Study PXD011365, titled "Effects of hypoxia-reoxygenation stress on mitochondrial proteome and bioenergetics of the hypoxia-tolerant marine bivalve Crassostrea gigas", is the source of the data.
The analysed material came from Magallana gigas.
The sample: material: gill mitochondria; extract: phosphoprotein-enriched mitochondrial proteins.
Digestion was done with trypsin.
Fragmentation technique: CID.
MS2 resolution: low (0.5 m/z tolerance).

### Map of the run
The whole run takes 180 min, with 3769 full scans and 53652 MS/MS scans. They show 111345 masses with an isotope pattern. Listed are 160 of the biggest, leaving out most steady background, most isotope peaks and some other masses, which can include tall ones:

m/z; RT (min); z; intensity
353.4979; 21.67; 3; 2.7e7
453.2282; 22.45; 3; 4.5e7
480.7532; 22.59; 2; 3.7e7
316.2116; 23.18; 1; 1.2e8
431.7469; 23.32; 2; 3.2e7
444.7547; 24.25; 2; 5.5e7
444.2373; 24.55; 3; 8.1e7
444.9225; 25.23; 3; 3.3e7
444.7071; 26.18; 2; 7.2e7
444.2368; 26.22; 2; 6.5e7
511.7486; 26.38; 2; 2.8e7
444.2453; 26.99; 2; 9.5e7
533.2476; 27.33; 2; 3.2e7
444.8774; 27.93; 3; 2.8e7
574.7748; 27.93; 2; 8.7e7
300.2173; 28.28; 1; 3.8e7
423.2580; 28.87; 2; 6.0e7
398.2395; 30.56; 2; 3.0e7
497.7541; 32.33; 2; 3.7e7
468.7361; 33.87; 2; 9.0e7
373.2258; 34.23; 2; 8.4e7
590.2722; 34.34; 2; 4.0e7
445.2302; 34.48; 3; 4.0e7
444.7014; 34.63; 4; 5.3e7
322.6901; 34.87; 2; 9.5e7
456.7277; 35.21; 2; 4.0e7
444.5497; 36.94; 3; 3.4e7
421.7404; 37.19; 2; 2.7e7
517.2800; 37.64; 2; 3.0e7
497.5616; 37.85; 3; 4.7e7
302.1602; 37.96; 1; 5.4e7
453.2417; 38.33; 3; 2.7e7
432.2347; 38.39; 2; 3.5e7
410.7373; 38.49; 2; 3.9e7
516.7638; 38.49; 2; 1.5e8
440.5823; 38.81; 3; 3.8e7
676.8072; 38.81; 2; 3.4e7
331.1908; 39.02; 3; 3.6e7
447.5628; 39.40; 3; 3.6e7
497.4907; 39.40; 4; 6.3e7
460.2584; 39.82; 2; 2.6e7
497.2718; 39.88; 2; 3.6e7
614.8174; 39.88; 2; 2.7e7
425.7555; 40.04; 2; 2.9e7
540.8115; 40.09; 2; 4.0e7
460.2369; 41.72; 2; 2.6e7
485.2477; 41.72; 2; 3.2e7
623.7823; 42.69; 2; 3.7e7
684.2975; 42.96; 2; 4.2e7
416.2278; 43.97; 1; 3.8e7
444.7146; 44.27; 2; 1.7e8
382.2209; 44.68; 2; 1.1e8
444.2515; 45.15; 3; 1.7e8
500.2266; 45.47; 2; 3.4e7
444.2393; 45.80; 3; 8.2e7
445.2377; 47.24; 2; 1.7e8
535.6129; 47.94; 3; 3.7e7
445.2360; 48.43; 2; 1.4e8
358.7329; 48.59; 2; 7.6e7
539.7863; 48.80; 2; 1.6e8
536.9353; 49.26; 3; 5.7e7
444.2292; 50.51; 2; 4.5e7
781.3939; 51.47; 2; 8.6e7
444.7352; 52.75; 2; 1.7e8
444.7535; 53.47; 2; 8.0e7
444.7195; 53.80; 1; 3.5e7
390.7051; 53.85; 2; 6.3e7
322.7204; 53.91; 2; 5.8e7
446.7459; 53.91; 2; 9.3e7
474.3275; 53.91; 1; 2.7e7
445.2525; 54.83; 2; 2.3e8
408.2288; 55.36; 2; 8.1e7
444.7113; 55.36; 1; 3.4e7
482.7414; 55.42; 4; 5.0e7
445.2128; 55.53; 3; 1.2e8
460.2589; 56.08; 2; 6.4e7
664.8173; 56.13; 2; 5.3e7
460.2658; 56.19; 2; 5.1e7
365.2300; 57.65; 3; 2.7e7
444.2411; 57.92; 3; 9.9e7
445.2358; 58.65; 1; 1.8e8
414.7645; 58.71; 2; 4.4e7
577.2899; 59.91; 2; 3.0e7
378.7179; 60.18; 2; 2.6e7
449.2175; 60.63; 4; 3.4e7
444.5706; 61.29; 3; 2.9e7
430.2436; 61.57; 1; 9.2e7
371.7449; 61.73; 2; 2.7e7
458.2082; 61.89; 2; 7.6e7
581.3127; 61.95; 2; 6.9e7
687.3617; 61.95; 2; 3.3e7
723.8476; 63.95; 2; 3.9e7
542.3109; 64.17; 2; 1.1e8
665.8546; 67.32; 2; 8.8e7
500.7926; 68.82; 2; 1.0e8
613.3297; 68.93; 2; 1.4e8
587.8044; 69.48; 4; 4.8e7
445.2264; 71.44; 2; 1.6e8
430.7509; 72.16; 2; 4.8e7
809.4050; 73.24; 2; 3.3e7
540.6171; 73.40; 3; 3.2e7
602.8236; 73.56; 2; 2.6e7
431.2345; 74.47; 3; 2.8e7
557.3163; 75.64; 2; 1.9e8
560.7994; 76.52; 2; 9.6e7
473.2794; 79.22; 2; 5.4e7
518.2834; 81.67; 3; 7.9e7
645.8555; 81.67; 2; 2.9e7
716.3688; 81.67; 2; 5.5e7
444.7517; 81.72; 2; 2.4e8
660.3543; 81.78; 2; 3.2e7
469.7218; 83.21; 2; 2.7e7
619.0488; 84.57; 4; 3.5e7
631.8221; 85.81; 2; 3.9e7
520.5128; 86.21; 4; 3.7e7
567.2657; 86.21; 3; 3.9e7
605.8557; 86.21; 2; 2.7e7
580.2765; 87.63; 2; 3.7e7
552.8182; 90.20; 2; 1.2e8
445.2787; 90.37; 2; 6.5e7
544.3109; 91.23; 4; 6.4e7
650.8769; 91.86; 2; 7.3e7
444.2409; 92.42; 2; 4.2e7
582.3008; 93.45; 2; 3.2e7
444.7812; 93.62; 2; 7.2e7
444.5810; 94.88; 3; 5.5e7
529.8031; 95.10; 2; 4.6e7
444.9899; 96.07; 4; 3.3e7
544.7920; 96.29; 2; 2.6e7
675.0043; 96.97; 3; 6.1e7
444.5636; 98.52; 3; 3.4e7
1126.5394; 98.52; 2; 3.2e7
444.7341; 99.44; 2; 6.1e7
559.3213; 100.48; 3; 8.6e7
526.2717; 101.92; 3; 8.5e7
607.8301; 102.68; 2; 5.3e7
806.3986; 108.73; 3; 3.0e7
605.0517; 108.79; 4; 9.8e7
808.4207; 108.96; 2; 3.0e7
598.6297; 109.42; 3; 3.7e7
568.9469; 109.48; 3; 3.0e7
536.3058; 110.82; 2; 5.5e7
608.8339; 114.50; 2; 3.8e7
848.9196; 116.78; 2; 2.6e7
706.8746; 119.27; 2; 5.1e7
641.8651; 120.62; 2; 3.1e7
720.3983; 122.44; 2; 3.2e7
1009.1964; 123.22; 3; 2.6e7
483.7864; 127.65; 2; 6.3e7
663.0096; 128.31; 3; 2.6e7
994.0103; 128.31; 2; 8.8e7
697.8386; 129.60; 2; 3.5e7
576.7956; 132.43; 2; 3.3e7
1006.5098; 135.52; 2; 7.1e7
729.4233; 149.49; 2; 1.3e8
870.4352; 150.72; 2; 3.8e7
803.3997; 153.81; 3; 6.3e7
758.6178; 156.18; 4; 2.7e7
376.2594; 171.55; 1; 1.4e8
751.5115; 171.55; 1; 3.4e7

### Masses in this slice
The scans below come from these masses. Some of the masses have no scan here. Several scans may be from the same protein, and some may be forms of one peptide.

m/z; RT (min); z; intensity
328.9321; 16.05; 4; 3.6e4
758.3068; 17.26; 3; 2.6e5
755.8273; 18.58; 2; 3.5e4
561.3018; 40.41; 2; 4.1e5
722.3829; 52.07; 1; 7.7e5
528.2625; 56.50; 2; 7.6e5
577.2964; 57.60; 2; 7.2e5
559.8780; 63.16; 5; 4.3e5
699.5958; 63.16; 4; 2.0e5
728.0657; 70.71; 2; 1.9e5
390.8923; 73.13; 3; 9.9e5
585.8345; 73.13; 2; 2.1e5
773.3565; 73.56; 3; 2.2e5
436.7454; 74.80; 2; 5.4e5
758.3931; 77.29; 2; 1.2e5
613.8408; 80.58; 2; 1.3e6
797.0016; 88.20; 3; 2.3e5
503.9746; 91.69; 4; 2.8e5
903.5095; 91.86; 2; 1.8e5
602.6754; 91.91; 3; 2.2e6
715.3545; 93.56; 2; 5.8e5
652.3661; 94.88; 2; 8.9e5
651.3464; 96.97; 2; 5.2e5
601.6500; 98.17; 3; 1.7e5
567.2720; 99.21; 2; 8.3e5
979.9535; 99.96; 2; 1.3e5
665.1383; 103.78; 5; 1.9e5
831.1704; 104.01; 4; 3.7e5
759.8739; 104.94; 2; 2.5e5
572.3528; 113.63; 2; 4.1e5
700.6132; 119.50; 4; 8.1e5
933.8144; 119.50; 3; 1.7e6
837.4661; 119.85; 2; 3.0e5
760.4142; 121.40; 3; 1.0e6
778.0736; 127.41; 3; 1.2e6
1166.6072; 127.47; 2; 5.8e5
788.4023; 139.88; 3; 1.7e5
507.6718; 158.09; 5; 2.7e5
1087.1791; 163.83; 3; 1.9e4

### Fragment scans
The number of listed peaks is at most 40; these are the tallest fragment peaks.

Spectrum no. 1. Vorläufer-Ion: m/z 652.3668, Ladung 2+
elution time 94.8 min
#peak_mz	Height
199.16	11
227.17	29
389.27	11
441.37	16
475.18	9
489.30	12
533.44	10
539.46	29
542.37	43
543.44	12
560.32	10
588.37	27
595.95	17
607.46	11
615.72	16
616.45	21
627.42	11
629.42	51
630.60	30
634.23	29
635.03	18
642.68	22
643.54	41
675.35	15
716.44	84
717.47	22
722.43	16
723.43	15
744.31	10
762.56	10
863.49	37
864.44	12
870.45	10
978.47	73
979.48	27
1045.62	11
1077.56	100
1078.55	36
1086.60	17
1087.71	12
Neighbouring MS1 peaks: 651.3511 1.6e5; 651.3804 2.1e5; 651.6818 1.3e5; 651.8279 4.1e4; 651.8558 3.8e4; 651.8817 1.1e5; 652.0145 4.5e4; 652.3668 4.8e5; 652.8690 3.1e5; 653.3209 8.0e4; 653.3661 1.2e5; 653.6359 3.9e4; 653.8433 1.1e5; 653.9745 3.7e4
Annotation: 199.16 a2 | 227.17 b2 | 441.37 b4 | 539.46 y10++ | 542.37 y5 | 543.44 y5 isotope | 560.32 a5 | 588.37 b5 | 595.95 y11++ | 629.42 y6 | 643.54 p-H2O++ | 675.35 b6 | 716.44 y7 | 717.47 y7 isotope | 762.56 b7 | 863.49 y8 | 864.44 y8 isotope | 978.47 y9 | 979.48 y9 isotope | 1077.56 y10 | 1078.55 y10 isotope | 1086.60 b10 | 1087.71 b10 isotope
Peptide: ILVDFSSPNIAK (0.99)

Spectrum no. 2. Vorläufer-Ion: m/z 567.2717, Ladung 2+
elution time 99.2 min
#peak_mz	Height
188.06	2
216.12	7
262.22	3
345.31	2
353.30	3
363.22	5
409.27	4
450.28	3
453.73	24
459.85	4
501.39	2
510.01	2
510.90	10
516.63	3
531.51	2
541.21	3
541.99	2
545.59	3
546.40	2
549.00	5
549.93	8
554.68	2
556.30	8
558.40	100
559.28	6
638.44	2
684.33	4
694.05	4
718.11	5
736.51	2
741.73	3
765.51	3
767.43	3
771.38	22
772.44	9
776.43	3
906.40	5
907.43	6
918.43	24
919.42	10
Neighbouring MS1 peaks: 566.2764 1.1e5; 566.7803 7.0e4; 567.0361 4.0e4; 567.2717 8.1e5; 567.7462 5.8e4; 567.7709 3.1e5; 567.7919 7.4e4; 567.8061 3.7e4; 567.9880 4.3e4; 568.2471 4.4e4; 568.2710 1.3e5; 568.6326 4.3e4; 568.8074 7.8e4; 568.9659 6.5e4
Annotation: 188.06 a2 | 216.12 b2 | 262.22 y2 | 345.31 b3-H2O | 363.22 b3 | 409.27 y3 | 450.28 b4 | 459.85 y7++ | 556.30 y4 | 558.40 p-H2O++ | 684.33 y5 | 771.38 y6 | 772.44 y6 isotope | 918.43 y7 | 919.42 y7 isotope
Peptide: NTFSQFFSR (0.99)

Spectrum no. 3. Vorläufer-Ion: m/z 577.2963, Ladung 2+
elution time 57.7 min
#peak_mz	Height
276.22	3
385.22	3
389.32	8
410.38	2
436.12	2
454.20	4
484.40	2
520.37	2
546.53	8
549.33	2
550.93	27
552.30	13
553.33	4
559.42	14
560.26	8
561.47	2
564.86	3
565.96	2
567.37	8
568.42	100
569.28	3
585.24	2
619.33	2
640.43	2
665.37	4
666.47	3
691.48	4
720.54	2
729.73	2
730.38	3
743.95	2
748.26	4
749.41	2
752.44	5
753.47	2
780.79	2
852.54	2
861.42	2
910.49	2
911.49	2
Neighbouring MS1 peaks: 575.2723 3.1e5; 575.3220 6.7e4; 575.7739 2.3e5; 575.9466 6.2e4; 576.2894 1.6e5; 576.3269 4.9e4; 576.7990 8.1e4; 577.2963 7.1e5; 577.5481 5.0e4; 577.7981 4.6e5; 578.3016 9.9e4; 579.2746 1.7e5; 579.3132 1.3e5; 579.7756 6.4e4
Annotation: 276.22 y2 | 385.22 b4-NH3 | 389.32 y3 | 552.30 y4 | 553.33 y4 isotope | 568.42 p-H2O++ | 665.37 y5 | 748.26 b7-NH3 | 749.41 b7-NH3 isotope | 752.44 y6 | 753.47 y6 isotope | 910.49 y8 | 911.49 y8 isotope
Peptide: QDGTSLYITR (0.99)

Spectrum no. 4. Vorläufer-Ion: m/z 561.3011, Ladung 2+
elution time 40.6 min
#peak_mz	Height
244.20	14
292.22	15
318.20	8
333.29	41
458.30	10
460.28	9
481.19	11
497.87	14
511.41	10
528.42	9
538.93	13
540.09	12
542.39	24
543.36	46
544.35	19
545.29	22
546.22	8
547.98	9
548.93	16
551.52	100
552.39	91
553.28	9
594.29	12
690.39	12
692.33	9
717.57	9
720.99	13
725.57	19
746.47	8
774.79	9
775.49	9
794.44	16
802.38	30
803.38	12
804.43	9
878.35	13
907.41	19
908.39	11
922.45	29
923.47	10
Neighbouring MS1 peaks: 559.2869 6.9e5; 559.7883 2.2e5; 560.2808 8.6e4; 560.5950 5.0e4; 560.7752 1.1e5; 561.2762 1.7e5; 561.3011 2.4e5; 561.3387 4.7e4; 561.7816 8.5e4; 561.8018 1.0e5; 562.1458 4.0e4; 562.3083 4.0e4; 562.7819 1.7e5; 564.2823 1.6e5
Annotation: 318.20 y3 | 481.19 y4 | 528.42 b5 | 594.29 y5 | 690.39 y6-NH3 | 794.44 y7 | 922.45 y8 | 923.47 y8 isotope
Peptide: AQQSLLYGNK (0.99)

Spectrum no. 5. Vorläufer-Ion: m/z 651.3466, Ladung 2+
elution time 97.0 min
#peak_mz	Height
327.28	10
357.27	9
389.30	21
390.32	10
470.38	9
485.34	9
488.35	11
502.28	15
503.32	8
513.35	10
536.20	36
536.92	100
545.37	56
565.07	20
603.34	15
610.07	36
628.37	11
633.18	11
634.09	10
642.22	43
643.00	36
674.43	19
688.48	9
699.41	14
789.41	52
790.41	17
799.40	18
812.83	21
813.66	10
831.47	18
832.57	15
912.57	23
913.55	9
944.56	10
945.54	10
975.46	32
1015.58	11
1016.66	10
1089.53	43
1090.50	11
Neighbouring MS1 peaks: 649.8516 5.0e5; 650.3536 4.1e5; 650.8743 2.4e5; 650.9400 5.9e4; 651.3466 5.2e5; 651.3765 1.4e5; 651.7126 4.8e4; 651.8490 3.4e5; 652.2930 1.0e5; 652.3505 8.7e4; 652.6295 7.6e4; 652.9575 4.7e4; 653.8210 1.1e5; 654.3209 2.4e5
Annotation: 327.28 b3 | 470.38 y4-H2O | 485.34 a4 | 488.35 y4 | 513.35 b4 | 545.37 y9++ | 603.34 y5 | 628.37 b5 | 642.22 p-H2O++ | 674.43 y6 | 699.41 b6 | 789.41 y7 | 790.41 y7 isotope | 975.46 y8 | 1089.53 y9 | 1090.50 y9 isotope
Peptide: VLNWDADTIVR (0.99)

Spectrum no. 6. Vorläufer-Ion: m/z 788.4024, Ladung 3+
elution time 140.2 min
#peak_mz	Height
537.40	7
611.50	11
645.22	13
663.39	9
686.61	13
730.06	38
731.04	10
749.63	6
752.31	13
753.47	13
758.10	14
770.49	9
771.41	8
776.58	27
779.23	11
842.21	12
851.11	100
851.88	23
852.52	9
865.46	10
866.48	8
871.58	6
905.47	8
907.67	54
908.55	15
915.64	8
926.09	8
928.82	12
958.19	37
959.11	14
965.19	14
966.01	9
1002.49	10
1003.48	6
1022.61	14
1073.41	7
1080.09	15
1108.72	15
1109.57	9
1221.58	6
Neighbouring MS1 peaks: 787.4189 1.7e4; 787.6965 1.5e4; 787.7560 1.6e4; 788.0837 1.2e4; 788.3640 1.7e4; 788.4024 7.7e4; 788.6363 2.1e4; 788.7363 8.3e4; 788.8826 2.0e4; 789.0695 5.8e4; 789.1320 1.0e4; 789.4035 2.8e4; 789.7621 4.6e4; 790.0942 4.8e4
Annotation: 537.40 y9++ | 645.22 b6-H2O | 663.39 b6 | 686.61 y12++ | 730.06 y13++ | 752.31 y6 | 851.11 y15++ | 865.46 y7 | 905.47 b8 | 907.67 y16++ | 958.19 y17++ | 1002.49 y8 | 1003.48 y8 isotope | 1022.61 y18++ | 1073.41 y9 | 1080.09 y19++ | 1108.72 y20++
Peptide: FGDETLLESNALAHLSEVYVR (0.99)

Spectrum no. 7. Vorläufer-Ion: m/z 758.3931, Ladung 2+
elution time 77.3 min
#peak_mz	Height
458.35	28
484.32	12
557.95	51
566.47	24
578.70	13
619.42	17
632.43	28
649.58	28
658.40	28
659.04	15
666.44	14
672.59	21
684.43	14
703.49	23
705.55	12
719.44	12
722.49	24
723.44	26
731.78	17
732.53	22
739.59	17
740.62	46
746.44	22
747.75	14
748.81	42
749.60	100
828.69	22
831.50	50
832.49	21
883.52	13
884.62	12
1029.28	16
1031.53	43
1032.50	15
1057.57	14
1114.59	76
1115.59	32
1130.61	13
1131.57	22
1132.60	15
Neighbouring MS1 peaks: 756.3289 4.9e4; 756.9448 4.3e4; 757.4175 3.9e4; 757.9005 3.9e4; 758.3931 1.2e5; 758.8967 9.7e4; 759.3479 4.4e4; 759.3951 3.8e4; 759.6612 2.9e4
Annotation: 557.95 y10++ | 619.42 y5 | 658.40 y13++ | 732.53 y6 | 749.60 p-H2O++ | 831.50 y7 | 832.49 y7 isotope | 1114.59 y10 | 1115.59 y10 isotope
Peptide: SIGGSPGEVIC[+71.0371]QVAK (0.35); else other (0.65)

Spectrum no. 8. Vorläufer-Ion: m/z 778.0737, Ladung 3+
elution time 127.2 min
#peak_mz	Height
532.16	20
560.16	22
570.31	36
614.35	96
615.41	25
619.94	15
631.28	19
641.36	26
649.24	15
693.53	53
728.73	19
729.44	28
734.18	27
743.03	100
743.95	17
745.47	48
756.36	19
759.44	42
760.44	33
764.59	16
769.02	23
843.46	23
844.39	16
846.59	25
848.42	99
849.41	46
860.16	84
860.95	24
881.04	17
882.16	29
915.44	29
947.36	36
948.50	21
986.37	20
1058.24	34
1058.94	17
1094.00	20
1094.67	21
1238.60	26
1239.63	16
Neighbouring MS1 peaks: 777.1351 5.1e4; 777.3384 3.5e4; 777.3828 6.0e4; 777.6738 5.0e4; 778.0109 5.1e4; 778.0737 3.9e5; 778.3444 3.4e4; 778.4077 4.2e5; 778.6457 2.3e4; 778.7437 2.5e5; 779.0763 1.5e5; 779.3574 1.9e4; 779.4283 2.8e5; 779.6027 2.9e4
Annotation: 570.31 b5 | 614.35 y6 | 615.41 y6 isotope | 619.94 b13++ | 641.36 b6 | 693.53 b14++ | 743.03 b15++ | 745.47 y15++ | 756.36 b7 | 759.44 y7-H2O | 843.46 b8 | 844.39 b8 isotope | 846.59 y17++ | 848.42 y8 | 849.41 y8 isotope | 860.16 b17++ | 882.16 y18++ | 947.36 y9 | 948.50 y9 isotope | 1058.24 b21++ | 1094.00 b22++ | 1094.67 y10 | 1238.60 b13 | 1239.63 b13 isotope
Peptide: LVEEVADSGPGLAFVAYPEGIAK (0.90)

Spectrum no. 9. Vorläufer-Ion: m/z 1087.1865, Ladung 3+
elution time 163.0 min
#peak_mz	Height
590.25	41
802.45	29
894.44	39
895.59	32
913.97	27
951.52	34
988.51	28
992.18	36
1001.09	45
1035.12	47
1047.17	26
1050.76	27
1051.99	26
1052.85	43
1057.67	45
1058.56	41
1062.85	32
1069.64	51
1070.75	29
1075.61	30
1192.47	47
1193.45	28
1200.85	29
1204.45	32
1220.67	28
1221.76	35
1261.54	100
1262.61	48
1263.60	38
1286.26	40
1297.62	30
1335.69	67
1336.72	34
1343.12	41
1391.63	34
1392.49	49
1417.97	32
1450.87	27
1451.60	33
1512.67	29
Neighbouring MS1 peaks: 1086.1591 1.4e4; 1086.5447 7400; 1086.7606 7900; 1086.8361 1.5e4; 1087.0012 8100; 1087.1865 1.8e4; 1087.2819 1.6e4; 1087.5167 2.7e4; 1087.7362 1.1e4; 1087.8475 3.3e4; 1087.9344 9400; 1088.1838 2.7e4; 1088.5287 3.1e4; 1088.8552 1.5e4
Annotation: none made
Peptide: unidentified

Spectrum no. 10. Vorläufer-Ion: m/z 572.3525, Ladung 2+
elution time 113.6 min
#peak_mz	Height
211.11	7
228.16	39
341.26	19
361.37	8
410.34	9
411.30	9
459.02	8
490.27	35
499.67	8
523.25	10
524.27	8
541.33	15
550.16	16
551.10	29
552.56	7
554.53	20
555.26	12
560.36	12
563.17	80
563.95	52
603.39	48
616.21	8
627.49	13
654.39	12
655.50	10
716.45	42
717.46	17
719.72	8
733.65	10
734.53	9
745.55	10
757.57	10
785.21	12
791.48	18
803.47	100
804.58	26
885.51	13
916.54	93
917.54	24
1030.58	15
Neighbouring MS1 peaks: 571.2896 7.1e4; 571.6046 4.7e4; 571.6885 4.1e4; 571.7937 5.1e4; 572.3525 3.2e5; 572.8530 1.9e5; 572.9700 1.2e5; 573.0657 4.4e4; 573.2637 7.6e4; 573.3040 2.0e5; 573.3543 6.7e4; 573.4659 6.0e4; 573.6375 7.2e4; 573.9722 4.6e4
Annotation: 211.11 b2-NH3 | 228.16 b2 | 341.26 b3 | 361.37 y3 | 410.34 b4-H2O | 459.02 y8++ | 490.27 y4 | 523.25 b5-H2O | 541.33 b5 | 563.17 p-H2O++ | 603.39 y5 | 654.39 b6 | 716.45 y6 | 717.46 y6 isotope | 803.47 y7 | 804.58 y7 isotope | 916.54 y8 | 917.54 y8 isotope | 1030.58 y9
Peptide: INLSLLELTK (0.99)

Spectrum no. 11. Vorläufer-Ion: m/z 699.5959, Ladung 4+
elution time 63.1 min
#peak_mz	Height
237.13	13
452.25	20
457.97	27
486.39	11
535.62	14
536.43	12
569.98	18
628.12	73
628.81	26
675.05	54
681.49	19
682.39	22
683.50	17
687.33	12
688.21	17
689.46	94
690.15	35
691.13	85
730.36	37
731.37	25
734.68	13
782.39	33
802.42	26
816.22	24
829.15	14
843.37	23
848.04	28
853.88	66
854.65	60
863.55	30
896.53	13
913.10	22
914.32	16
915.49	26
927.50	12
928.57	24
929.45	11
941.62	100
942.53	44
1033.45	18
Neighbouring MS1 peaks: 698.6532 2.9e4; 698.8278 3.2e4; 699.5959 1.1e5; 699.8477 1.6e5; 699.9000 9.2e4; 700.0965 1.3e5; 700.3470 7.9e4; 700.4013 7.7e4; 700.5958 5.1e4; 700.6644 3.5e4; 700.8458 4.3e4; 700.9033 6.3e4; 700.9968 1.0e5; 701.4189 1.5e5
Annotation: 237.13 b2 | 452.25 y4 | 457.97 b8++ | 486.39 y8++ | 628.12 y16+++ | 689.46 y18+++ | 730.36 b6 | 734.68 b13++ | 782.39 b20+++ | 816.22 y21+++ | 829.15 y14++ | 843.37 y7 | 853.88 y22+++ | 863.55 b15++ | 896.53 b8-H2O | 913.10 b16++ | 941.62 y16++ | 1033.45 y18++
Peptide: VHIKDHPSPQEQAEEVKEFDAAYK (0.90)

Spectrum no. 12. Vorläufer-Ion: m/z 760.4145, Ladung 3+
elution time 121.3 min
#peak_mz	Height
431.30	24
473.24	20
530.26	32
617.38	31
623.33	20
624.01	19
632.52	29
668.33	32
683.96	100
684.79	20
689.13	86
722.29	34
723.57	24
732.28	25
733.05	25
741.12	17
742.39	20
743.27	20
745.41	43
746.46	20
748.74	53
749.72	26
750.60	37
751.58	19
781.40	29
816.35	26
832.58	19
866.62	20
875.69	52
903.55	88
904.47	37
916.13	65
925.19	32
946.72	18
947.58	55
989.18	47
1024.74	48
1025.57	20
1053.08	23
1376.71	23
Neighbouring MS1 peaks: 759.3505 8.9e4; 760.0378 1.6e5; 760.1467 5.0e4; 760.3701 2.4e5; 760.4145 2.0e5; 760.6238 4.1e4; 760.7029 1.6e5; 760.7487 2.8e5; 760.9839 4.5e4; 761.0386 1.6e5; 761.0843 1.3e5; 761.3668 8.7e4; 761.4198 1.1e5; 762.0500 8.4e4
Annotation: 431.30 y4 | 530.26 y5 | 617.38 y6 | 623.33 b11-H2O++ | 632.52 b11++ | 689.13 b12++ | 723.57 b13-H2O++ | 732.28 b13++ or y14-H2O++ | 745.41 y7 | 746.46 y7 isotope | 781.40 b7-NH3 | 816.35 y8 | 866.62 b16-H2O++ | 875.69 b16++ | 903.55 y9 | 904.47 y9 isotope | 916.13 b17-H2O++ | 925.19 b17++ | 989.18 b18++ | 1024.74 b19++ | 1053.08 b20++ | 1376.71 b12
Peptide: NLLLLAC[+57.0215]HLTNISAQSVQAGR (0.99)

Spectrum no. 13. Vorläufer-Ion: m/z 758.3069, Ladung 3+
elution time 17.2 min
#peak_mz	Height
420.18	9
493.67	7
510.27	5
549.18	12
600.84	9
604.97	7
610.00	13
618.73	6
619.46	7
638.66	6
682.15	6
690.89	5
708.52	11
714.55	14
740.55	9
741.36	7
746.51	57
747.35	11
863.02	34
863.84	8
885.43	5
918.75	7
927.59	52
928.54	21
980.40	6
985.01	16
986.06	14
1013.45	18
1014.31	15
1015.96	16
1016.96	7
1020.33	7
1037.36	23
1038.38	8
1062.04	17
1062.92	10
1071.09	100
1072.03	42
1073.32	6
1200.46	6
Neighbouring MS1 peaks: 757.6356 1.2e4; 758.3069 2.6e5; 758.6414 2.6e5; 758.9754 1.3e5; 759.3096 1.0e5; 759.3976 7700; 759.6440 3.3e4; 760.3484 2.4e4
Annotation: none made
Peptide: none found

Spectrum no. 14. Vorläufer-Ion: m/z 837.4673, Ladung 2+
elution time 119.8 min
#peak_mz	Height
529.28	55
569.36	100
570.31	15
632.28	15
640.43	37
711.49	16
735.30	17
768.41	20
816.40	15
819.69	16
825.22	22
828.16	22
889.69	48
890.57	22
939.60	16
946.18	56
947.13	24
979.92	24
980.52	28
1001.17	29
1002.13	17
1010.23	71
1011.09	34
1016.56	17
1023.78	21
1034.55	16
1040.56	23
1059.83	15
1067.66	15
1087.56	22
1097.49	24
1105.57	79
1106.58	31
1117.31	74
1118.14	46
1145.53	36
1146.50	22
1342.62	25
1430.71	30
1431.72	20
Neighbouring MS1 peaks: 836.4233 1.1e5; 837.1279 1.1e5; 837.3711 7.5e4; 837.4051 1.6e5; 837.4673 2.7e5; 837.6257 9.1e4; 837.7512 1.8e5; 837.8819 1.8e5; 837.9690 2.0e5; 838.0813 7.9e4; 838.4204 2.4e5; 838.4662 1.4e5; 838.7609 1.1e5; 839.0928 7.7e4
Annotation: 569.36 y5 | 570.31 y5 isotope | 640.43 y6 | 735.30 b6 | 816.40 b7-H2O | 939.60 y9 | 1016.56 b9-H2O | 1034.55 b9 | 1067.66 y10 | 1087.56 b10-H2O | 1105.57 b10 | 1106.58 b10 isotope | 1430.71 b13 | 1431.72 b13 isotope
Peptide: LFQAFQVSLAPEVPK (0.90)

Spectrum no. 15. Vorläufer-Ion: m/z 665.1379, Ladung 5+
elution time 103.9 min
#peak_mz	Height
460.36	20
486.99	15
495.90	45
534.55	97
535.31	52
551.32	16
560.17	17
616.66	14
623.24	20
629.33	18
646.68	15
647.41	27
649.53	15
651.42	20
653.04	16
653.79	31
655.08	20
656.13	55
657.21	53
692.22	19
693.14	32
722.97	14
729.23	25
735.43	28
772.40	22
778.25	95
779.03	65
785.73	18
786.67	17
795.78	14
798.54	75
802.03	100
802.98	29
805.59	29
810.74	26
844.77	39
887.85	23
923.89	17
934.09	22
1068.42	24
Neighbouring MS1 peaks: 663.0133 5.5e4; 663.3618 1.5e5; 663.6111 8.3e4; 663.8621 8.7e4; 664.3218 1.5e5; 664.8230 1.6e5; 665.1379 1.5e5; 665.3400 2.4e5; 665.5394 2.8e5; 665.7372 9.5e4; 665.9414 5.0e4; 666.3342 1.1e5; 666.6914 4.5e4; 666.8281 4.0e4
Annotation: 460.36 b8++ | 495.90 b9++ | 560.17 b10++ | 616.66 y16+++ | 623.24 b16+++ | 692.22 y18+++ | 693.14 y12++ | 778.25 y20+++ | 802.03 y21+++ | 844.77 y22+++ | 923.89 y16++ | 934.09 b16++
Peptide: DHPSPQEQAEEVKEFDAAYKLPIEKPVIN (0.90)

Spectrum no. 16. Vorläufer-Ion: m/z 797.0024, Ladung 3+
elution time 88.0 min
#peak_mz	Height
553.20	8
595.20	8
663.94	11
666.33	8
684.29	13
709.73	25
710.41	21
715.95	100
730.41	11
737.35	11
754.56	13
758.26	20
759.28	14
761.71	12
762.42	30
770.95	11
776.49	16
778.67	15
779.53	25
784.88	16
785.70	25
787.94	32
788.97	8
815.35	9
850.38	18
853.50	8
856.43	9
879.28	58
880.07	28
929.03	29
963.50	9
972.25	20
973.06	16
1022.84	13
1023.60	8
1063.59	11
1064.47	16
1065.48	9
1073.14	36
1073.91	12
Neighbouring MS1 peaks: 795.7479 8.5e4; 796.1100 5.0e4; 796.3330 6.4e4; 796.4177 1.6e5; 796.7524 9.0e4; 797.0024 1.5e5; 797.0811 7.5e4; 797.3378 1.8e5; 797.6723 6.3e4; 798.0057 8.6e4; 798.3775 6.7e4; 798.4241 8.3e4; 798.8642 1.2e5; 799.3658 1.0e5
Annotation: 663.94 y13++ | 666.33 y6-H2O | 684.29 y6 | 715.95 y20+++ | 785.70 y15++ | 787.94 b15++ | 815.35 y7 | 853.50 b16++ | 963.50 b18++ | 1063.59 b9 | 1073.14 y20++
Peptide: DEPDFSKDEPAGATNMGYMGEK (0.90)

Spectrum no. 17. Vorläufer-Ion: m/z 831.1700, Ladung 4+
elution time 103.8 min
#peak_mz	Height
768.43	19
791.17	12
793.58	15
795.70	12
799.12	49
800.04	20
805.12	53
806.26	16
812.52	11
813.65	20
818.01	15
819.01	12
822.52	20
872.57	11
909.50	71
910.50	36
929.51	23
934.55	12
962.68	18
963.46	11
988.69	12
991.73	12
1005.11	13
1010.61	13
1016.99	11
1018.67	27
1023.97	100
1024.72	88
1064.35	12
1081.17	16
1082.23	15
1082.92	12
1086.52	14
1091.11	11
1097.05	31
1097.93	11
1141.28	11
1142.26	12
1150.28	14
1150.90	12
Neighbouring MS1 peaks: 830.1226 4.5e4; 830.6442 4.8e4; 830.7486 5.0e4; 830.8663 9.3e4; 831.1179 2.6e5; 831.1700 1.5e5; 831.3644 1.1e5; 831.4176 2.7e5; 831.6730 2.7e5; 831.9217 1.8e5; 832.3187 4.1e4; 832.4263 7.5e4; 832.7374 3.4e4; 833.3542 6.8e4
Annotation: 791.17 b7 | 805.12 b21+++ | 812.52 y7 | 909.50 y8 | 910.50 y8 isotope | 1005.11 b18++ | 1023.97 y27+++ | 1086.52 b19++
Peptide: DHPSPQEQAEEVKEFDAAYKLPIEKPVIN (0.90)

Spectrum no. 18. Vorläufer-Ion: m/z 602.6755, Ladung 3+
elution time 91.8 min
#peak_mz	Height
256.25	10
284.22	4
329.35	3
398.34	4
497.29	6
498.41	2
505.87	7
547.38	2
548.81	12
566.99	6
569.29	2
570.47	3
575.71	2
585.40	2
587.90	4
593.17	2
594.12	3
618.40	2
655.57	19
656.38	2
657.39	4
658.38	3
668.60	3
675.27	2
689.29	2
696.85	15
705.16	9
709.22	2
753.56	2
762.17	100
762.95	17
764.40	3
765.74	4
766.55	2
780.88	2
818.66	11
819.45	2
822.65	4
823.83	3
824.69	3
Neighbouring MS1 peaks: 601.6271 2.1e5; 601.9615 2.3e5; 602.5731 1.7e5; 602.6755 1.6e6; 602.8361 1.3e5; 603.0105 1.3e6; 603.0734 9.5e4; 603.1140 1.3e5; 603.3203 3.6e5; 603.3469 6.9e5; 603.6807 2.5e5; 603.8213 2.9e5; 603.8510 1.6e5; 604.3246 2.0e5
Annotation: 256.25 a3 | 284.22 b3 | 548.81 y10++ | 587.90 b11++ | 705.16 y13++ | 762.17 y14++
Peptide: ALVNALKTVTYEGLTGR (0.85); else other (0.15)

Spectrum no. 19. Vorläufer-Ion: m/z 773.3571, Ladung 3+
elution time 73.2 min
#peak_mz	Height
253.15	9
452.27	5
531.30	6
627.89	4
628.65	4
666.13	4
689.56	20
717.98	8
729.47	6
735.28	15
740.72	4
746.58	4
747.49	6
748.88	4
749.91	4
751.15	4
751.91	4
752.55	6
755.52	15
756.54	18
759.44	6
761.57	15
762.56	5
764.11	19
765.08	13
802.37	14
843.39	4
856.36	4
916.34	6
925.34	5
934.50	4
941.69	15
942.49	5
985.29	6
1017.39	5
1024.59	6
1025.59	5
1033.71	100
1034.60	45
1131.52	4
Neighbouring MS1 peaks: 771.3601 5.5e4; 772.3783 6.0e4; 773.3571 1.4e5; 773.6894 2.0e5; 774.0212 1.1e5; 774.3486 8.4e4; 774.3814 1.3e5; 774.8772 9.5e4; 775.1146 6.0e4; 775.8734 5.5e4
Compared with scan 11, this peptide measures about 477.31 Da lighter. Recurring here: scan 11's y4, y7, y16++, y18++ and y18+++. Shifted by that mass: that scan's b6 to 253.15 (b2 here).
Annotation: 253.15 b2 | 452.27 y4 | 689.56 y18+++ | 735.28 y19+++ | 755.52 y13-H2O++ | 764.11 y13++ | 843.39 y7 | 941.69 y16++ | 985.29 y17++ | 1024.59 y18-H2O++ | 1033.71 y18++
Peptide: DHPSPQEQAEEVKEFDAAYK (0.90)

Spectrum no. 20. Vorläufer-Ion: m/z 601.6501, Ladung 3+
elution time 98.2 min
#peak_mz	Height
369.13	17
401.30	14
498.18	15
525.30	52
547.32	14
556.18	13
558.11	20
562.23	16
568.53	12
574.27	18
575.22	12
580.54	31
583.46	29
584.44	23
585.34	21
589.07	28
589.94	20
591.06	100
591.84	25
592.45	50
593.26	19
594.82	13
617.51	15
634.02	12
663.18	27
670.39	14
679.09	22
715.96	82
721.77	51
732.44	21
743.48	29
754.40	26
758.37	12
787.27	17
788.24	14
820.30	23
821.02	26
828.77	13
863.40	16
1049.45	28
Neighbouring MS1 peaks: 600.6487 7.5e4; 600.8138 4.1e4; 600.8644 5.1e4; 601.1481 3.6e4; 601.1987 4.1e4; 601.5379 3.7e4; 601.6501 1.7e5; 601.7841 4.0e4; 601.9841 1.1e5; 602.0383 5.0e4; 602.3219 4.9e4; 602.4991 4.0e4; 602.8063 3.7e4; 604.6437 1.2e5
Annotation: 525.30 y8++ | 715.96 b12++ | 732.44 y6 | 754.40 b7 | 828.77 b14++ | 863.40 y7 | 1049.45 y8
Peptide: VKPDNTVWMEETILK (0.99)

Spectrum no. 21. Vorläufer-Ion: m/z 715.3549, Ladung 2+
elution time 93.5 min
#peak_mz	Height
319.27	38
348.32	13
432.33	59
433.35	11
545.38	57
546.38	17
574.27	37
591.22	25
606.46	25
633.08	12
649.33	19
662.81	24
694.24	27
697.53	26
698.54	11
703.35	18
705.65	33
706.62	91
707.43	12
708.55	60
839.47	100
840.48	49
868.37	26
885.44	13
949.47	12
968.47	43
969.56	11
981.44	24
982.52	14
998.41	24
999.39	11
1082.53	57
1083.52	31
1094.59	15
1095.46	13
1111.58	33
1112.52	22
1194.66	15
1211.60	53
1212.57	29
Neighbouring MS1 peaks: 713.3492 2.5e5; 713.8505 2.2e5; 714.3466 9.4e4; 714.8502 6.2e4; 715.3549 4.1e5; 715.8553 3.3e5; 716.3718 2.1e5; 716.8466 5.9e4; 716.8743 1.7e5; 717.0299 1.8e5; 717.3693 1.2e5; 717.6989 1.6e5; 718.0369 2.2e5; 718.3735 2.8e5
Annotation: 319.27 y3 | 348.32 b3 | 432.33 y4 | 433.35 y4 isotope | 545.38 y5 | 546.38 y5 isotope | 574.27 b5-NH3 | 591.22 b5 | 606.46 y10++ | 706.62 p-H2O++ | 708.55 y6 | 839.47 y7 | 840.48 y7 isotope | 868.37 b7-NH3 | 885.44 b7 | 968.47 y8 | 969.56 y8 isotope | 981.44 b8-NH3 | 982.52 b8-NH3 isotope | 998.41 b8 | 999.39 b8 isotope | 1082.53 y9 | 1083.52 y9 isotope | 1094.59 b9-NH3 | 1111.58 b9 | 1112.52 b9 isotope | 1194.66 y10-NH3 or b10-H2O | 1211.60 y10 | 1212.57 b10
Peptide: FAENEMYIITAK (0.99)

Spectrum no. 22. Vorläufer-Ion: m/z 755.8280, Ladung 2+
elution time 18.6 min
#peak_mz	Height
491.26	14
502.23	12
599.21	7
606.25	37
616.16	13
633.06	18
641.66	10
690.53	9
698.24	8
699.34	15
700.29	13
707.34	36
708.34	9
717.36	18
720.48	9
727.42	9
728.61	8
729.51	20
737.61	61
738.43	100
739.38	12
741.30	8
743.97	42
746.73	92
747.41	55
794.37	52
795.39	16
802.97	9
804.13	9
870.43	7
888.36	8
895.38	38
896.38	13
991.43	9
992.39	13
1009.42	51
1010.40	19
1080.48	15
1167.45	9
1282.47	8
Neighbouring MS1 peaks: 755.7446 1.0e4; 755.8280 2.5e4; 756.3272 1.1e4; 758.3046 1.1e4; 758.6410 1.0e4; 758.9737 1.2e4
Annotation: 491.26 y4 | 502.23 b5 | 599.21 b6-NH3 | 606.25 y5 | 616.16 b6 | 699.34 b7-H2O or y13++ | 707.34 y6 | 708.34 y6 isotope | 717.36 b7 | 746.73 p-H2O++ | 794.37 y7 | 795.39 y7 isotope | 888.36 b9-NH3 | 895.38 y8 | 896.38 y8 isotope | 991.43 y9-H2O | 992.39 y9-NH3 or a10 | 1009.42 y9 | 1010.40 y9 isotope | 1080.48 y10 | 1167.45 y11 | 1282.47 y12
Peptide: LDDSANTSTN[+0.9840]NETK (0.80); else LDDSANTSTNN[+0.9840]ETK (0.15)

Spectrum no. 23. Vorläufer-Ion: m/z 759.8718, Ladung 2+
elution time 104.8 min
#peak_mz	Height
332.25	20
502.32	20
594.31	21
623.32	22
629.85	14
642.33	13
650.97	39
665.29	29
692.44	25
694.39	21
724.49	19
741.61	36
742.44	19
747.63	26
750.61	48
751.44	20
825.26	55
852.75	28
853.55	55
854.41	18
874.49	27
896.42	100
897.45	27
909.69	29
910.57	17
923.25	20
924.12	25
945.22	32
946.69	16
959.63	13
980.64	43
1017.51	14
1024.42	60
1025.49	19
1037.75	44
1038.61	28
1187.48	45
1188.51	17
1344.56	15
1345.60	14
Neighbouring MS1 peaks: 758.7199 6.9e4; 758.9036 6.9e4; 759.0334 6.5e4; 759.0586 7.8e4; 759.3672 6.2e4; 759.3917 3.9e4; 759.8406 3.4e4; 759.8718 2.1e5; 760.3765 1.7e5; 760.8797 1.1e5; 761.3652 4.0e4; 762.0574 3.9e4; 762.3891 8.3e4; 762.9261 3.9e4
Annotation: 332.25 b3 | 502.32 y4 | 594.31 y9++ | 623.32 b5 | 650.97 y10++ | 665.29 y5 | 694.39 b6 | 724.49 y11++ | 750.61 p-H2O++ | 825.26 y6 | 896.42 y7 | 897.45 y7 isotope | 1017.51 b8 | 1024.42 y8 | 1025.49 y8 isotope | 1187.48 y9 | 1188.51 y9 isotope | 1344.56 b11 | 1345.60 b11 isotope
Peptide: AFLYQAC[+57.0215]YDLVR (0.99)

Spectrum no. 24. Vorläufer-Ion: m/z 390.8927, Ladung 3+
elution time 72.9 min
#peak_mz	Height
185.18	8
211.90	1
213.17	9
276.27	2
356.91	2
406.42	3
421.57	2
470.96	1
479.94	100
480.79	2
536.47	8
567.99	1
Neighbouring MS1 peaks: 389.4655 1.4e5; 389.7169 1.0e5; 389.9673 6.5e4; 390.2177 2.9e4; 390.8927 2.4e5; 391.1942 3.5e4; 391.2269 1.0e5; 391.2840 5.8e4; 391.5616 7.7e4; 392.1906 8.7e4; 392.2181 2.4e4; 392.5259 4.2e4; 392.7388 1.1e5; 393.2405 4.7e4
Annotation: 185.18 a2 | 213.17 b2 | 406.42 y7++ | 479.94 y8++ | 536.47 y9++
Peptide: VLFVTAIDHR (0.90)

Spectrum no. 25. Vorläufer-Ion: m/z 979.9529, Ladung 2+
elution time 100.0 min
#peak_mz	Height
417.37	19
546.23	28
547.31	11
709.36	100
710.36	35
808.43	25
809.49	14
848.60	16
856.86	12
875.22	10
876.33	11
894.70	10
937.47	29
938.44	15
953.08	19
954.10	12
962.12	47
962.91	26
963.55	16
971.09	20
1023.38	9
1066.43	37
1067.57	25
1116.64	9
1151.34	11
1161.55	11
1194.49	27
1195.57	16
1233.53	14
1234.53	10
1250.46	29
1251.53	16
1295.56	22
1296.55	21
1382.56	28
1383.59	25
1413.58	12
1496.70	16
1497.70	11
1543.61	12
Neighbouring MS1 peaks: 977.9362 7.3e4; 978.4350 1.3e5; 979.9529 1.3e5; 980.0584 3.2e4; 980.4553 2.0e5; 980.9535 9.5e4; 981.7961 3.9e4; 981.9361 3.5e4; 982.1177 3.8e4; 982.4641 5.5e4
Annotation: 417.37 y3 | 546.23 y4 | 547.31 y4 isotope | 709.36 y5 | 710.36 y5 isotope | 808.43 y6 | 809.49 y6 isotope | 856.86 y14++ | 876.33 b8-NH3 | 937.47 y7 | 938.44 y7 isotope | 971.09 p-H2O++ | 1066.43 y8 | 1067.57 y8 isotope | 1151.34 b10 | 1194.49 y9 | 1195.57 y9 isotope | 1233.53 b11-NH3 | 1234.53 b11-NH3 isotope | 1250.46 b11 | 1251.53 b11 isotope | 1295.56 y10 | 1296.55 y10 isotope | 1382.56 y11 | 1383.59 y11 isotope | 1413.58 b12 | 1496.70 y12 | 1497.70 y12 isotope
Peptide: VFDTNSTQEEVYEEIR (0.99)

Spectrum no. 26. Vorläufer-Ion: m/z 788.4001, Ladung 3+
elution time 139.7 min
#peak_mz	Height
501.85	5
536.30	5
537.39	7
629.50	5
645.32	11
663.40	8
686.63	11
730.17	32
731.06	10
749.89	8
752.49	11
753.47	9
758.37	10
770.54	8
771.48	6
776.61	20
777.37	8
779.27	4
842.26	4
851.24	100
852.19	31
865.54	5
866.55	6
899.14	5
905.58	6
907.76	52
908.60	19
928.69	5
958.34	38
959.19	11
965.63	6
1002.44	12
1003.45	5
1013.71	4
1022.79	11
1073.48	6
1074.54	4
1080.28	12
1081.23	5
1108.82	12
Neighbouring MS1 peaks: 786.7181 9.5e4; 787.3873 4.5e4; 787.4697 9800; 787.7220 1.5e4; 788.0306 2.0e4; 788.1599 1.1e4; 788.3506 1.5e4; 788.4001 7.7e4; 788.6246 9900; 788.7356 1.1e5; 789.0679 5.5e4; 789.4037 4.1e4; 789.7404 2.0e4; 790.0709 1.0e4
The same precursor as scan 6. Shared peaks include that scan's y12++, y13++, y15++, y16++, y17++, y18++, y19++ and y20++.
Annotation: 501.85 y8++ | 536.30 y4 | 537.39 y9++ | 629.50 y11++ | 645.32 b6-H2O | 663.40 b6 | 686.63 y12++ | 730.17 y13++ | 749.89 b14++ | 752.49 y6 | 758.37 b7-H2O | 776.61 b7 | 851.24 y15++ | 865.54 y7 | 905.58 b8 | 907.76 y16++ | 958.34 y17++ | 1002.44 y8 | 1003.45 y8 isotope | 1013.71 y18-H2O++ | 1022.79 y18++ | 1073.48 y9 | 1074.54 y9 isotope | 1080.28 y19++ | 1108.82 y20++
Peptide: FGDETLLESNALAHLSEVYVR (0.99)

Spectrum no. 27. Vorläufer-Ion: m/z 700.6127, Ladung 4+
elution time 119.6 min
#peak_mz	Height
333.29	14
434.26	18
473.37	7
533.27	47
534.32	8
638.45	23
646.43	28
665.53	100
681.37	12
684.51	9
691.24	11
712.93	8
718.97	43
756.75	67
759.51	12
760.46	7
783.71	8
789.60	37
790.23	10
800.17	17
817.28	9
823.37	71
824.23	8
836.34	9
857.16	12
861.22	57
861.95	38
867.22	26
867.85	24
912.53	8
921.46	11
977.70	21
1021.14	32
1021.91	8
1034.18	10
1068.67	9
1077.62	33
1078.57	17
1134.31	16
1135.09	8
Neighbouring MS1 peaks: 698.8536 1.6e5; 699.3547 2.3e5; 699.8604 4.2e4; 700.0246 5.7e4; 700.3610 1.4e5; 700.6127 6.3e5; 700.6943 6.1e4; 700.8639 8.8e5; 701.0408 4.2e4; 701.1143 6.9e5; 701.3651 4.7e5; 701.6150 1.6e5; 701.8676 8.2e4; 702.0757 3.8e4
Annotation: 333.29 y3 | 434.26 y4 | 533.27 y5 | 534.32 y5 isotope | 646.43 y6 | 759.51 y7 | 760.46 y7 isotope | 800.17 b16++ or y22+++ | 867.22 y25+++ | 912.53 b18-H2O++ | 921.46 b18++ | 1021.14 b20++ | 1068.67 b21-H2O++ | 1077.62 b21++ | 1134.31 b22++
Peptide: SIGGSPGEVIC[+57.0215]QVAKDENAQLIVTGTR (0.90)

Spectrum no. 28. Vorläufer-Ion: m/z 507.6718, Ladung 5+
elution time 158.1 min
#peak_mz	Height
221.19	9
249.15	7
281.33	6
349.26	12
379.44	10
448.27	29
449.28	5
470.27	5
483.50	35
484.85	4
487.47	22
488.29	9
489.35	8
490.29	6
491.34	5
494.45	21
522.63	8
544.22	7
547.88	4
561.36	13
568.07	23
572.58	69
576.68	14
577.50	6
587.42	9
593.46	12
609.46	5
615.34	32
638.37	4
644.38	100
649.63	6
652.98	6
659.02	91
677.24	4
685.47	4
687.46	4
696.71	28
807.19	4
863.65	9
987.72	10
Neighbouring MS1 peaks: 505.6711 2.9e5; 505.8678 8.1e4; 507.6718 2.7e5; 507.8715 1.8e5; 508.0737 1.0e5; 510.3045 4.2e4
Annotation: 221.19 a2 | 249.15 b2 | 281.33 y4++ | 349.26 y2 | 379.44 y6++ | 448.27 y3 | 449.28 y3 isotope | 522.63 y13+++ | 561.36 y4 | 576.68 y14+++ | 587.42 b6-H2O | 593.46 b16+++ | 615.34 y15+++ | 644.38 y16+++ | 659.02 b18+++ | 677.24 y17+++ | 696.71 b19+++ | 987.72 b18++
Peptide: TFLGSVSDYILHHAHVPVLVC[+71.0371]R (0.75); else other (0.25)

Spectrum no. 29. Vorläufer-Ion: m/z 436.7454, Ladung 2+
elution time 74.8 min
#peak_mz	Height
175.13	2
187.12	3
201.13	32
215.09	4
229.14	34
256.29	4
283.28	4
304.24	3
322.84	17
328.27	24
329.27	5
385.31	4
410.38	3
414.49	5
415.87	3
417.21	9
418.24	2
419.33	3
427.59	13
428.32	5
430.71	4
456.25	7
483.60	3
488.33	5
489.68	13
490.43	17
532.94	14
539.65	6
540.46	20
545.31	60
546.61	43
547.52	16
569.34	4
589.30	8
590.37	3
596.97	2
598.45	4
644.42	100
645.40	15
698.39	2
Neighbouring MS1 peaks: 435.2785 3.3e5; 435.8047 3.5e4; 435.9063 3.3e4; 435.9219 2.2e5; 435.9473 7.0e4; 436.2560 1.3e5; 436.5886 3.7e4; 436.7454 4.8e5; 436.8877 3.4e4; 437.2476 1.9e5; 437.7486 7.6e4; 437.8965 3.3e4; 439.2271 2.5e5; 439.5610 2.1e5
Annotation: 175.13 y1 | 201.13 a2 | 229.14 b2 | 304.24 y2 | 322.84 y6++ | 328.27 b3 | 385.31 b4 | 417.21 y3 | 418.24 y3 isotope | 427.59 p-H2O++ | 456.25 b5 | 488.33 y4 | 545.31 y5 | 569.34 b6 | 644.42 y6 | 645.40 y6 isotope | 698.39 b7
Peptide: DIVGALER (0.99)

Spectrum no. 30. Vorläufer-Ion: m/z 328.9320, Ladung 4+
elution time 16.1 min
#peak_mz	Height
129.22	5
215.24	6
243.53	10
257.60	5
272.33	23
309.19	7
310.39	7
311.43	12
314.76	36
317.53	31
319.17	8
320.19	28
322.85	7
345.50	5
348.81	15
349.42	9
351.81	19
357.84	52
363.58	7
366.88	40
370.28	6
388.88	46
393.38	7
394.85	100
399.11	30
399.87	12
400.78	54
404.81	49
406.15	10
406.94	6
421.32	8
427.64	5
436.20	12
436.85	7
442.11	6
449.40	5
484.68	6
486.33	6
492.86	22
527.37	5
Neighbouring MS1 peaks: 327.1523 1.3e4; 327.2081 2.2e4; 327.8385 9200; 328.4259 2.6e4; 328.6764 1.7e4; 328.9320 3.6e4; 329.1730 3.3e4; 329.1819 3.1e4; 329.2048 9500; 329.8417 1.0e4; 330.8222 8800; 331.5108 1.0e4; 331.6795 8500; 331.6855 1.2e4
Annotation: 309.19 y5++ | 348.81 b6++ or y6-H2O++ | 357.84 y6++ | 399.11 b7++ | 406.15 y7++ | 527.37 b9++
Peptide: EQEDPPTKKLK (0.35); else other (0.65)

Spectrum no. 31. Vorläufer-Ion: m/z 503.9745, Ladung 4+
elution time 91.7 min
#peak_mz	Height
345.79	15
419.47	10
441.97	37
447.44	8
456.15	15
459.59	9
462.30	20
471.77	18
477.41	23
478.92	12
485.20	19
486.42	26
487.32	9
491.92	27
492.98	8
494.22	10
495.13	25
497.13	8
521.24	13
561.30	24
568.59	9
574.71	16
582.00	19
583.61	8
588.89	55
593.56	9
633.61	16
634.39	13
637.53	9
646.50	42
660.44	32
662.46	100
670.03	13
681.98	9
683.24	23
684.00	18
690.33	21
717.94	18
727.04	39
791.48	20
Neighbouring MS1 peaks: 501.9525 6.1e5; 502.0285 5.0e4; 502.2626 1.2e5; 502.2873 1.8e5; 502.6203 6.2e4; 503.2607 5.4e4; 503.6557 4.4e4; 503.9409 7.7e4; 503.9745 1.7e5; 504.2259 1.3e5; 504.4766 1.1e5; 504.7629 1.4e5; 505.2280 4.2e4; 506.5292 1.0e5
Annotation: none made
Peptide: not identified

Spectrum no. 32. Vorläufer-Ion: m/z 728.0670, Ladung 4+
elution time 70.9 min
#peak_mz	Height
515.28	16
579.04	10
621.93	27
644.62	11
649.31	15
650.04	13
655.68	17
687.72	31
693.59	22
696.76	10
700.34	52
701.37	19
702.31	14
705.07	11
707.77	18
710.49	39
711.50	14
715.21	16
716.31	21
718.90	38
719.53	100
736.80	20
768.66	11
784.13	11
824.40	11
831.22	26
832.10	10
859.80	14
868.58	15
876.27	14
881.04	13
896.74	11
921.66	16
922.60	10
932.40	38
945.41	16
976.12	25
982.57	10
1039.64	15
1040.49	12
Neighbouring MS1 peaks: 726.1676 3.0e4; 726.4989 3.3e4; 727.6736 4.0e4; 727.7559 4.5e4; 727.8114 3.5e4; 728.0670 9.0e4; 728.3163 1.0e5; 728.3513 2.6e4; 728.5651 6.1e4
Annotation: 700.34 y6 | 701.37 y6 isotope | 719.53 b12++ | 784.13 b13++ | 831.22 y7 | 832.10 y7 isotope | 896.74 b16++ | 932.40 b17++ | 945.41 y8 | 982.57 b18++ | 1039.64 b19++
Peptide: YSPRDEPDFSKDEPAGATNMGYM[+15.9949]GEK isolated at M+1 (0.85); else other (0.15)

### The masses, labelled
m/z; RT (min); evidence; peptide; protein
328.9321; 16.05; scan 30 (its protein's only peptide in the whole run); EQEDPPTKKLK (only a guess); B-cell CLL/lymphoma 7 protein family member B (A0A8W8KEV1), if the peptide is right (rests on one peptide)
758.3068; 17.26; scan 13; unassigned; -
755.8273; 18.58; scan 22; LDDSANTSTN[+0.9840]NETK (site uncertain); Kinesin-like protein (A0A8W8MIT6)
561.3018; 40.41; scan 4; AQQSLLYGNK; Glutamate receptor, ionotropic kainate 2 (A0A8W8J3Q2)
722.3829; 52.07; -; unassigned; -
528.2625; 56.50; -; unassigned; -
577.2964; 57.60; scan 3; QDGTSLYITR; Probable arginine--tRNA ligase, mitochondrial (A0A8W8KAB3)
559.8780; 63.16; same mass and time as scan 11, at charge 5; VHIKDHPSPQEQAEEVKEFDAAYK; Mitochondrial pyruvate carrier (A0A8W8JL13)
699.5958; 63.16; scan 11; VHIKDHPSPQEQAEEVKEFDAAYK; Mitochondrial pyruvate carrier (A0A8W8JL13)
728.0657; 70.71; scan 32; YSPRDEPDFSKDEPAGATNMGYM[+15.9949]GEK isolated at M+1; Transporter (A0A8W8L009)
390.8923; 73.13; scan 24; VLFVTAIDHR; Ig-like domain-containing protein (A0A8W8I695)
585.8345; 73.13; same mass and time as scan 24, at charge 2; VLFVTAIDHR; Ig-like domain-containing protein (A0A8W8I695)
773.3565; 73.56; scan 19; DHPSPQEQAEEVKEFDAAYK; Mitochondrial pyruvate carrier (A0A8W8JL13)
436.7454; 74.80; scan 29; DIVGALER; Probable arginine--tRNA ligase, mitochondrial (A0A8W8KAB3)
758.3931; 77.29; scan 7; SIGGSPGEVIC[+71.0371]QVAK (only a guess); UspA domain-containing protein (A0A8W8MWU0), if the peptide is right
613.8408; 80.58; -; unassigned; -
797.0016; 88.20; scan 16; DEPDFSKDEPAGATNMGYMGEK; Transporter (A0A8W8L009)
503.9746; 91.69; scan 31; unassigned; -
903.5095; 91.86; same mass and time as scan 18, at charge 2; ALVNALKTVTYEGLTGR; Glutamate receptor, ionotropic kainate 2 (A0A8W8J3Q2)
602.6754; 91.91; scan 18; ALVNALKTVTYEGLTGR; Glutamate receptor, ionotropic kainate 2 (A0A8W8J3Q2)
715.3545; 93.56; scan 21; FAENEMYIITAK; Cytochrome P450 10 (A0A8W8MUF8)
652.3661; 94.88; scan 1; ILVDFSSPNIAK; Probable arginine--tRNA ligase, mitochondrial (A0A8W8KAB3)
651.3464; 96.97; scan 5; VLNWDADTIVR; Ras-related protein Rab (K1QVN4)
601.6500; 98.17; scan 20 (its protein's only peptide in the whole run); VKPDNTVWMEETILK; Acyl-coenzyme A thioesterase 9, mitochondrial (K1QG74) (rests on one peptide)
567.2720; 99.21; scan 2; NTFSQFFSR; Mps one binder kinase activator-like 2B (K1QVQ2)
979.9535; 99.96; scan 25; VFDTNSTQEEVYEEIR; Kinesin-like protein (A0A8W8MIT6)
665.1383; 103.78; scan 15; DHPSPQEQAEEVKEFDAAYKLPIEKPVIN; Mitochondrial pyruvate carrier (A0A8W8JL13)
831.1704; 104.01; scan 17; DHPSPQEQAEEVKEFDAAYKLPIEKPVIN; Mitochondrial pyruvate carrier (A0A8W8JL13)
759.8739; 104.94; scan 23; AFLYQAC[+57.0215]YDLVR; Kinesin-like protein (A0A8W8MIT6)
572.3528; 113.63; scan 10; INLSLLELTK; Kinesin-like protein (A0A8W8MIT6)
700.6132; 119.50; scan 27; SIGGSPGEVIC[+57.0215]QVAKDENAQLIVTGTR; UspA domain-containing protein (A0A8W8MWU0)
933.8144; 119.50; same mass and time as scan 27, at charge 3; SIGGSPGEVIC[+57.0215]QVAKDENAQLIVTGTR; UspA domain-containing protein (A0A8W8MWU0)
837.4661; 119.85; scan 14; LFQAFQVSLAPEVPK; Cytochrome P450 10 (A0A8W8MUF8)
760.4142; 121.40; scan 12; NLLLLAC[+57.0215]HLTNISAQSVQAGR; Mitochondrial pyruvate carrier (A0A8W8JL13)
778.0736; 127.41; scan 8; LVEEVADSGPGLAFVAYPEGIAK; Transporter (A0A8W8L009)
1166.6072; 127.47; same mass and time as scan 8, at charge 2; LVEEVADSGPGLAFVAYPEGIAK; Transporter (A0A8W8L009)
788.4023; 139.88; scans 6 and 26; FGDETLLESNALAHLSEVYVR; Probable arginine--tRNA ligase, mitochondrial (A0A8W8KAB3)
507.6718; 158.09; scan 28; TFLGSVSDYILHHAHVPVLVC[+71.0371]R (uncertain); UspA domain-containing protein (A0A8W8MWU0), if the peptide is right
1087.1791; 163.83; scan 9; unassigned; -

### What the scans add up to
- Scans 1, 3, 6, 26 and 29: 4 peptides of Probable arginine--tRNA ligase, mitochondrial (A0A8W8KAB3, Magallana gigas). These scans cover residues 130-141, 191-211 and 321-338 of its 606 residues.
- Scans 4 and 18: 2 peptides of Glutamate receptor, ionotropic kainate 2 (A0A8W8J3Q2, Magallana gigas). These scans cover residues 61-70 and 1254-1270 of its 1849 residues.
- Scans 8, 16 and 32: 3 peptides of Transporter (A0A8W8L009, Magallana gigas). These scans cover residues 377-399 and 617-642 of its 658 residues.
- Scans 10, 22, 23 and 25: 4 peptides of Kinesin-like protein (A0A8W8MIT6, Magallana gigas). These scans cover residues 142-153, 364-379, 560-573 and 575-584 of its 655 residues.
- Scans 11, 12, 15, 17 and 19: 4 peptides of Mitochondrial pyruvate carrier (A0A8W8JL13, Magallana gigas). These scans cover residues 23-43 and 78-110 of its 110 residues.
- Scans 14 and 21: 2 peptides of Cytochrome P450 10 (A0A8W8MUF8, Magallana gigas). These scans cover residues 463-489 of its 513 residues.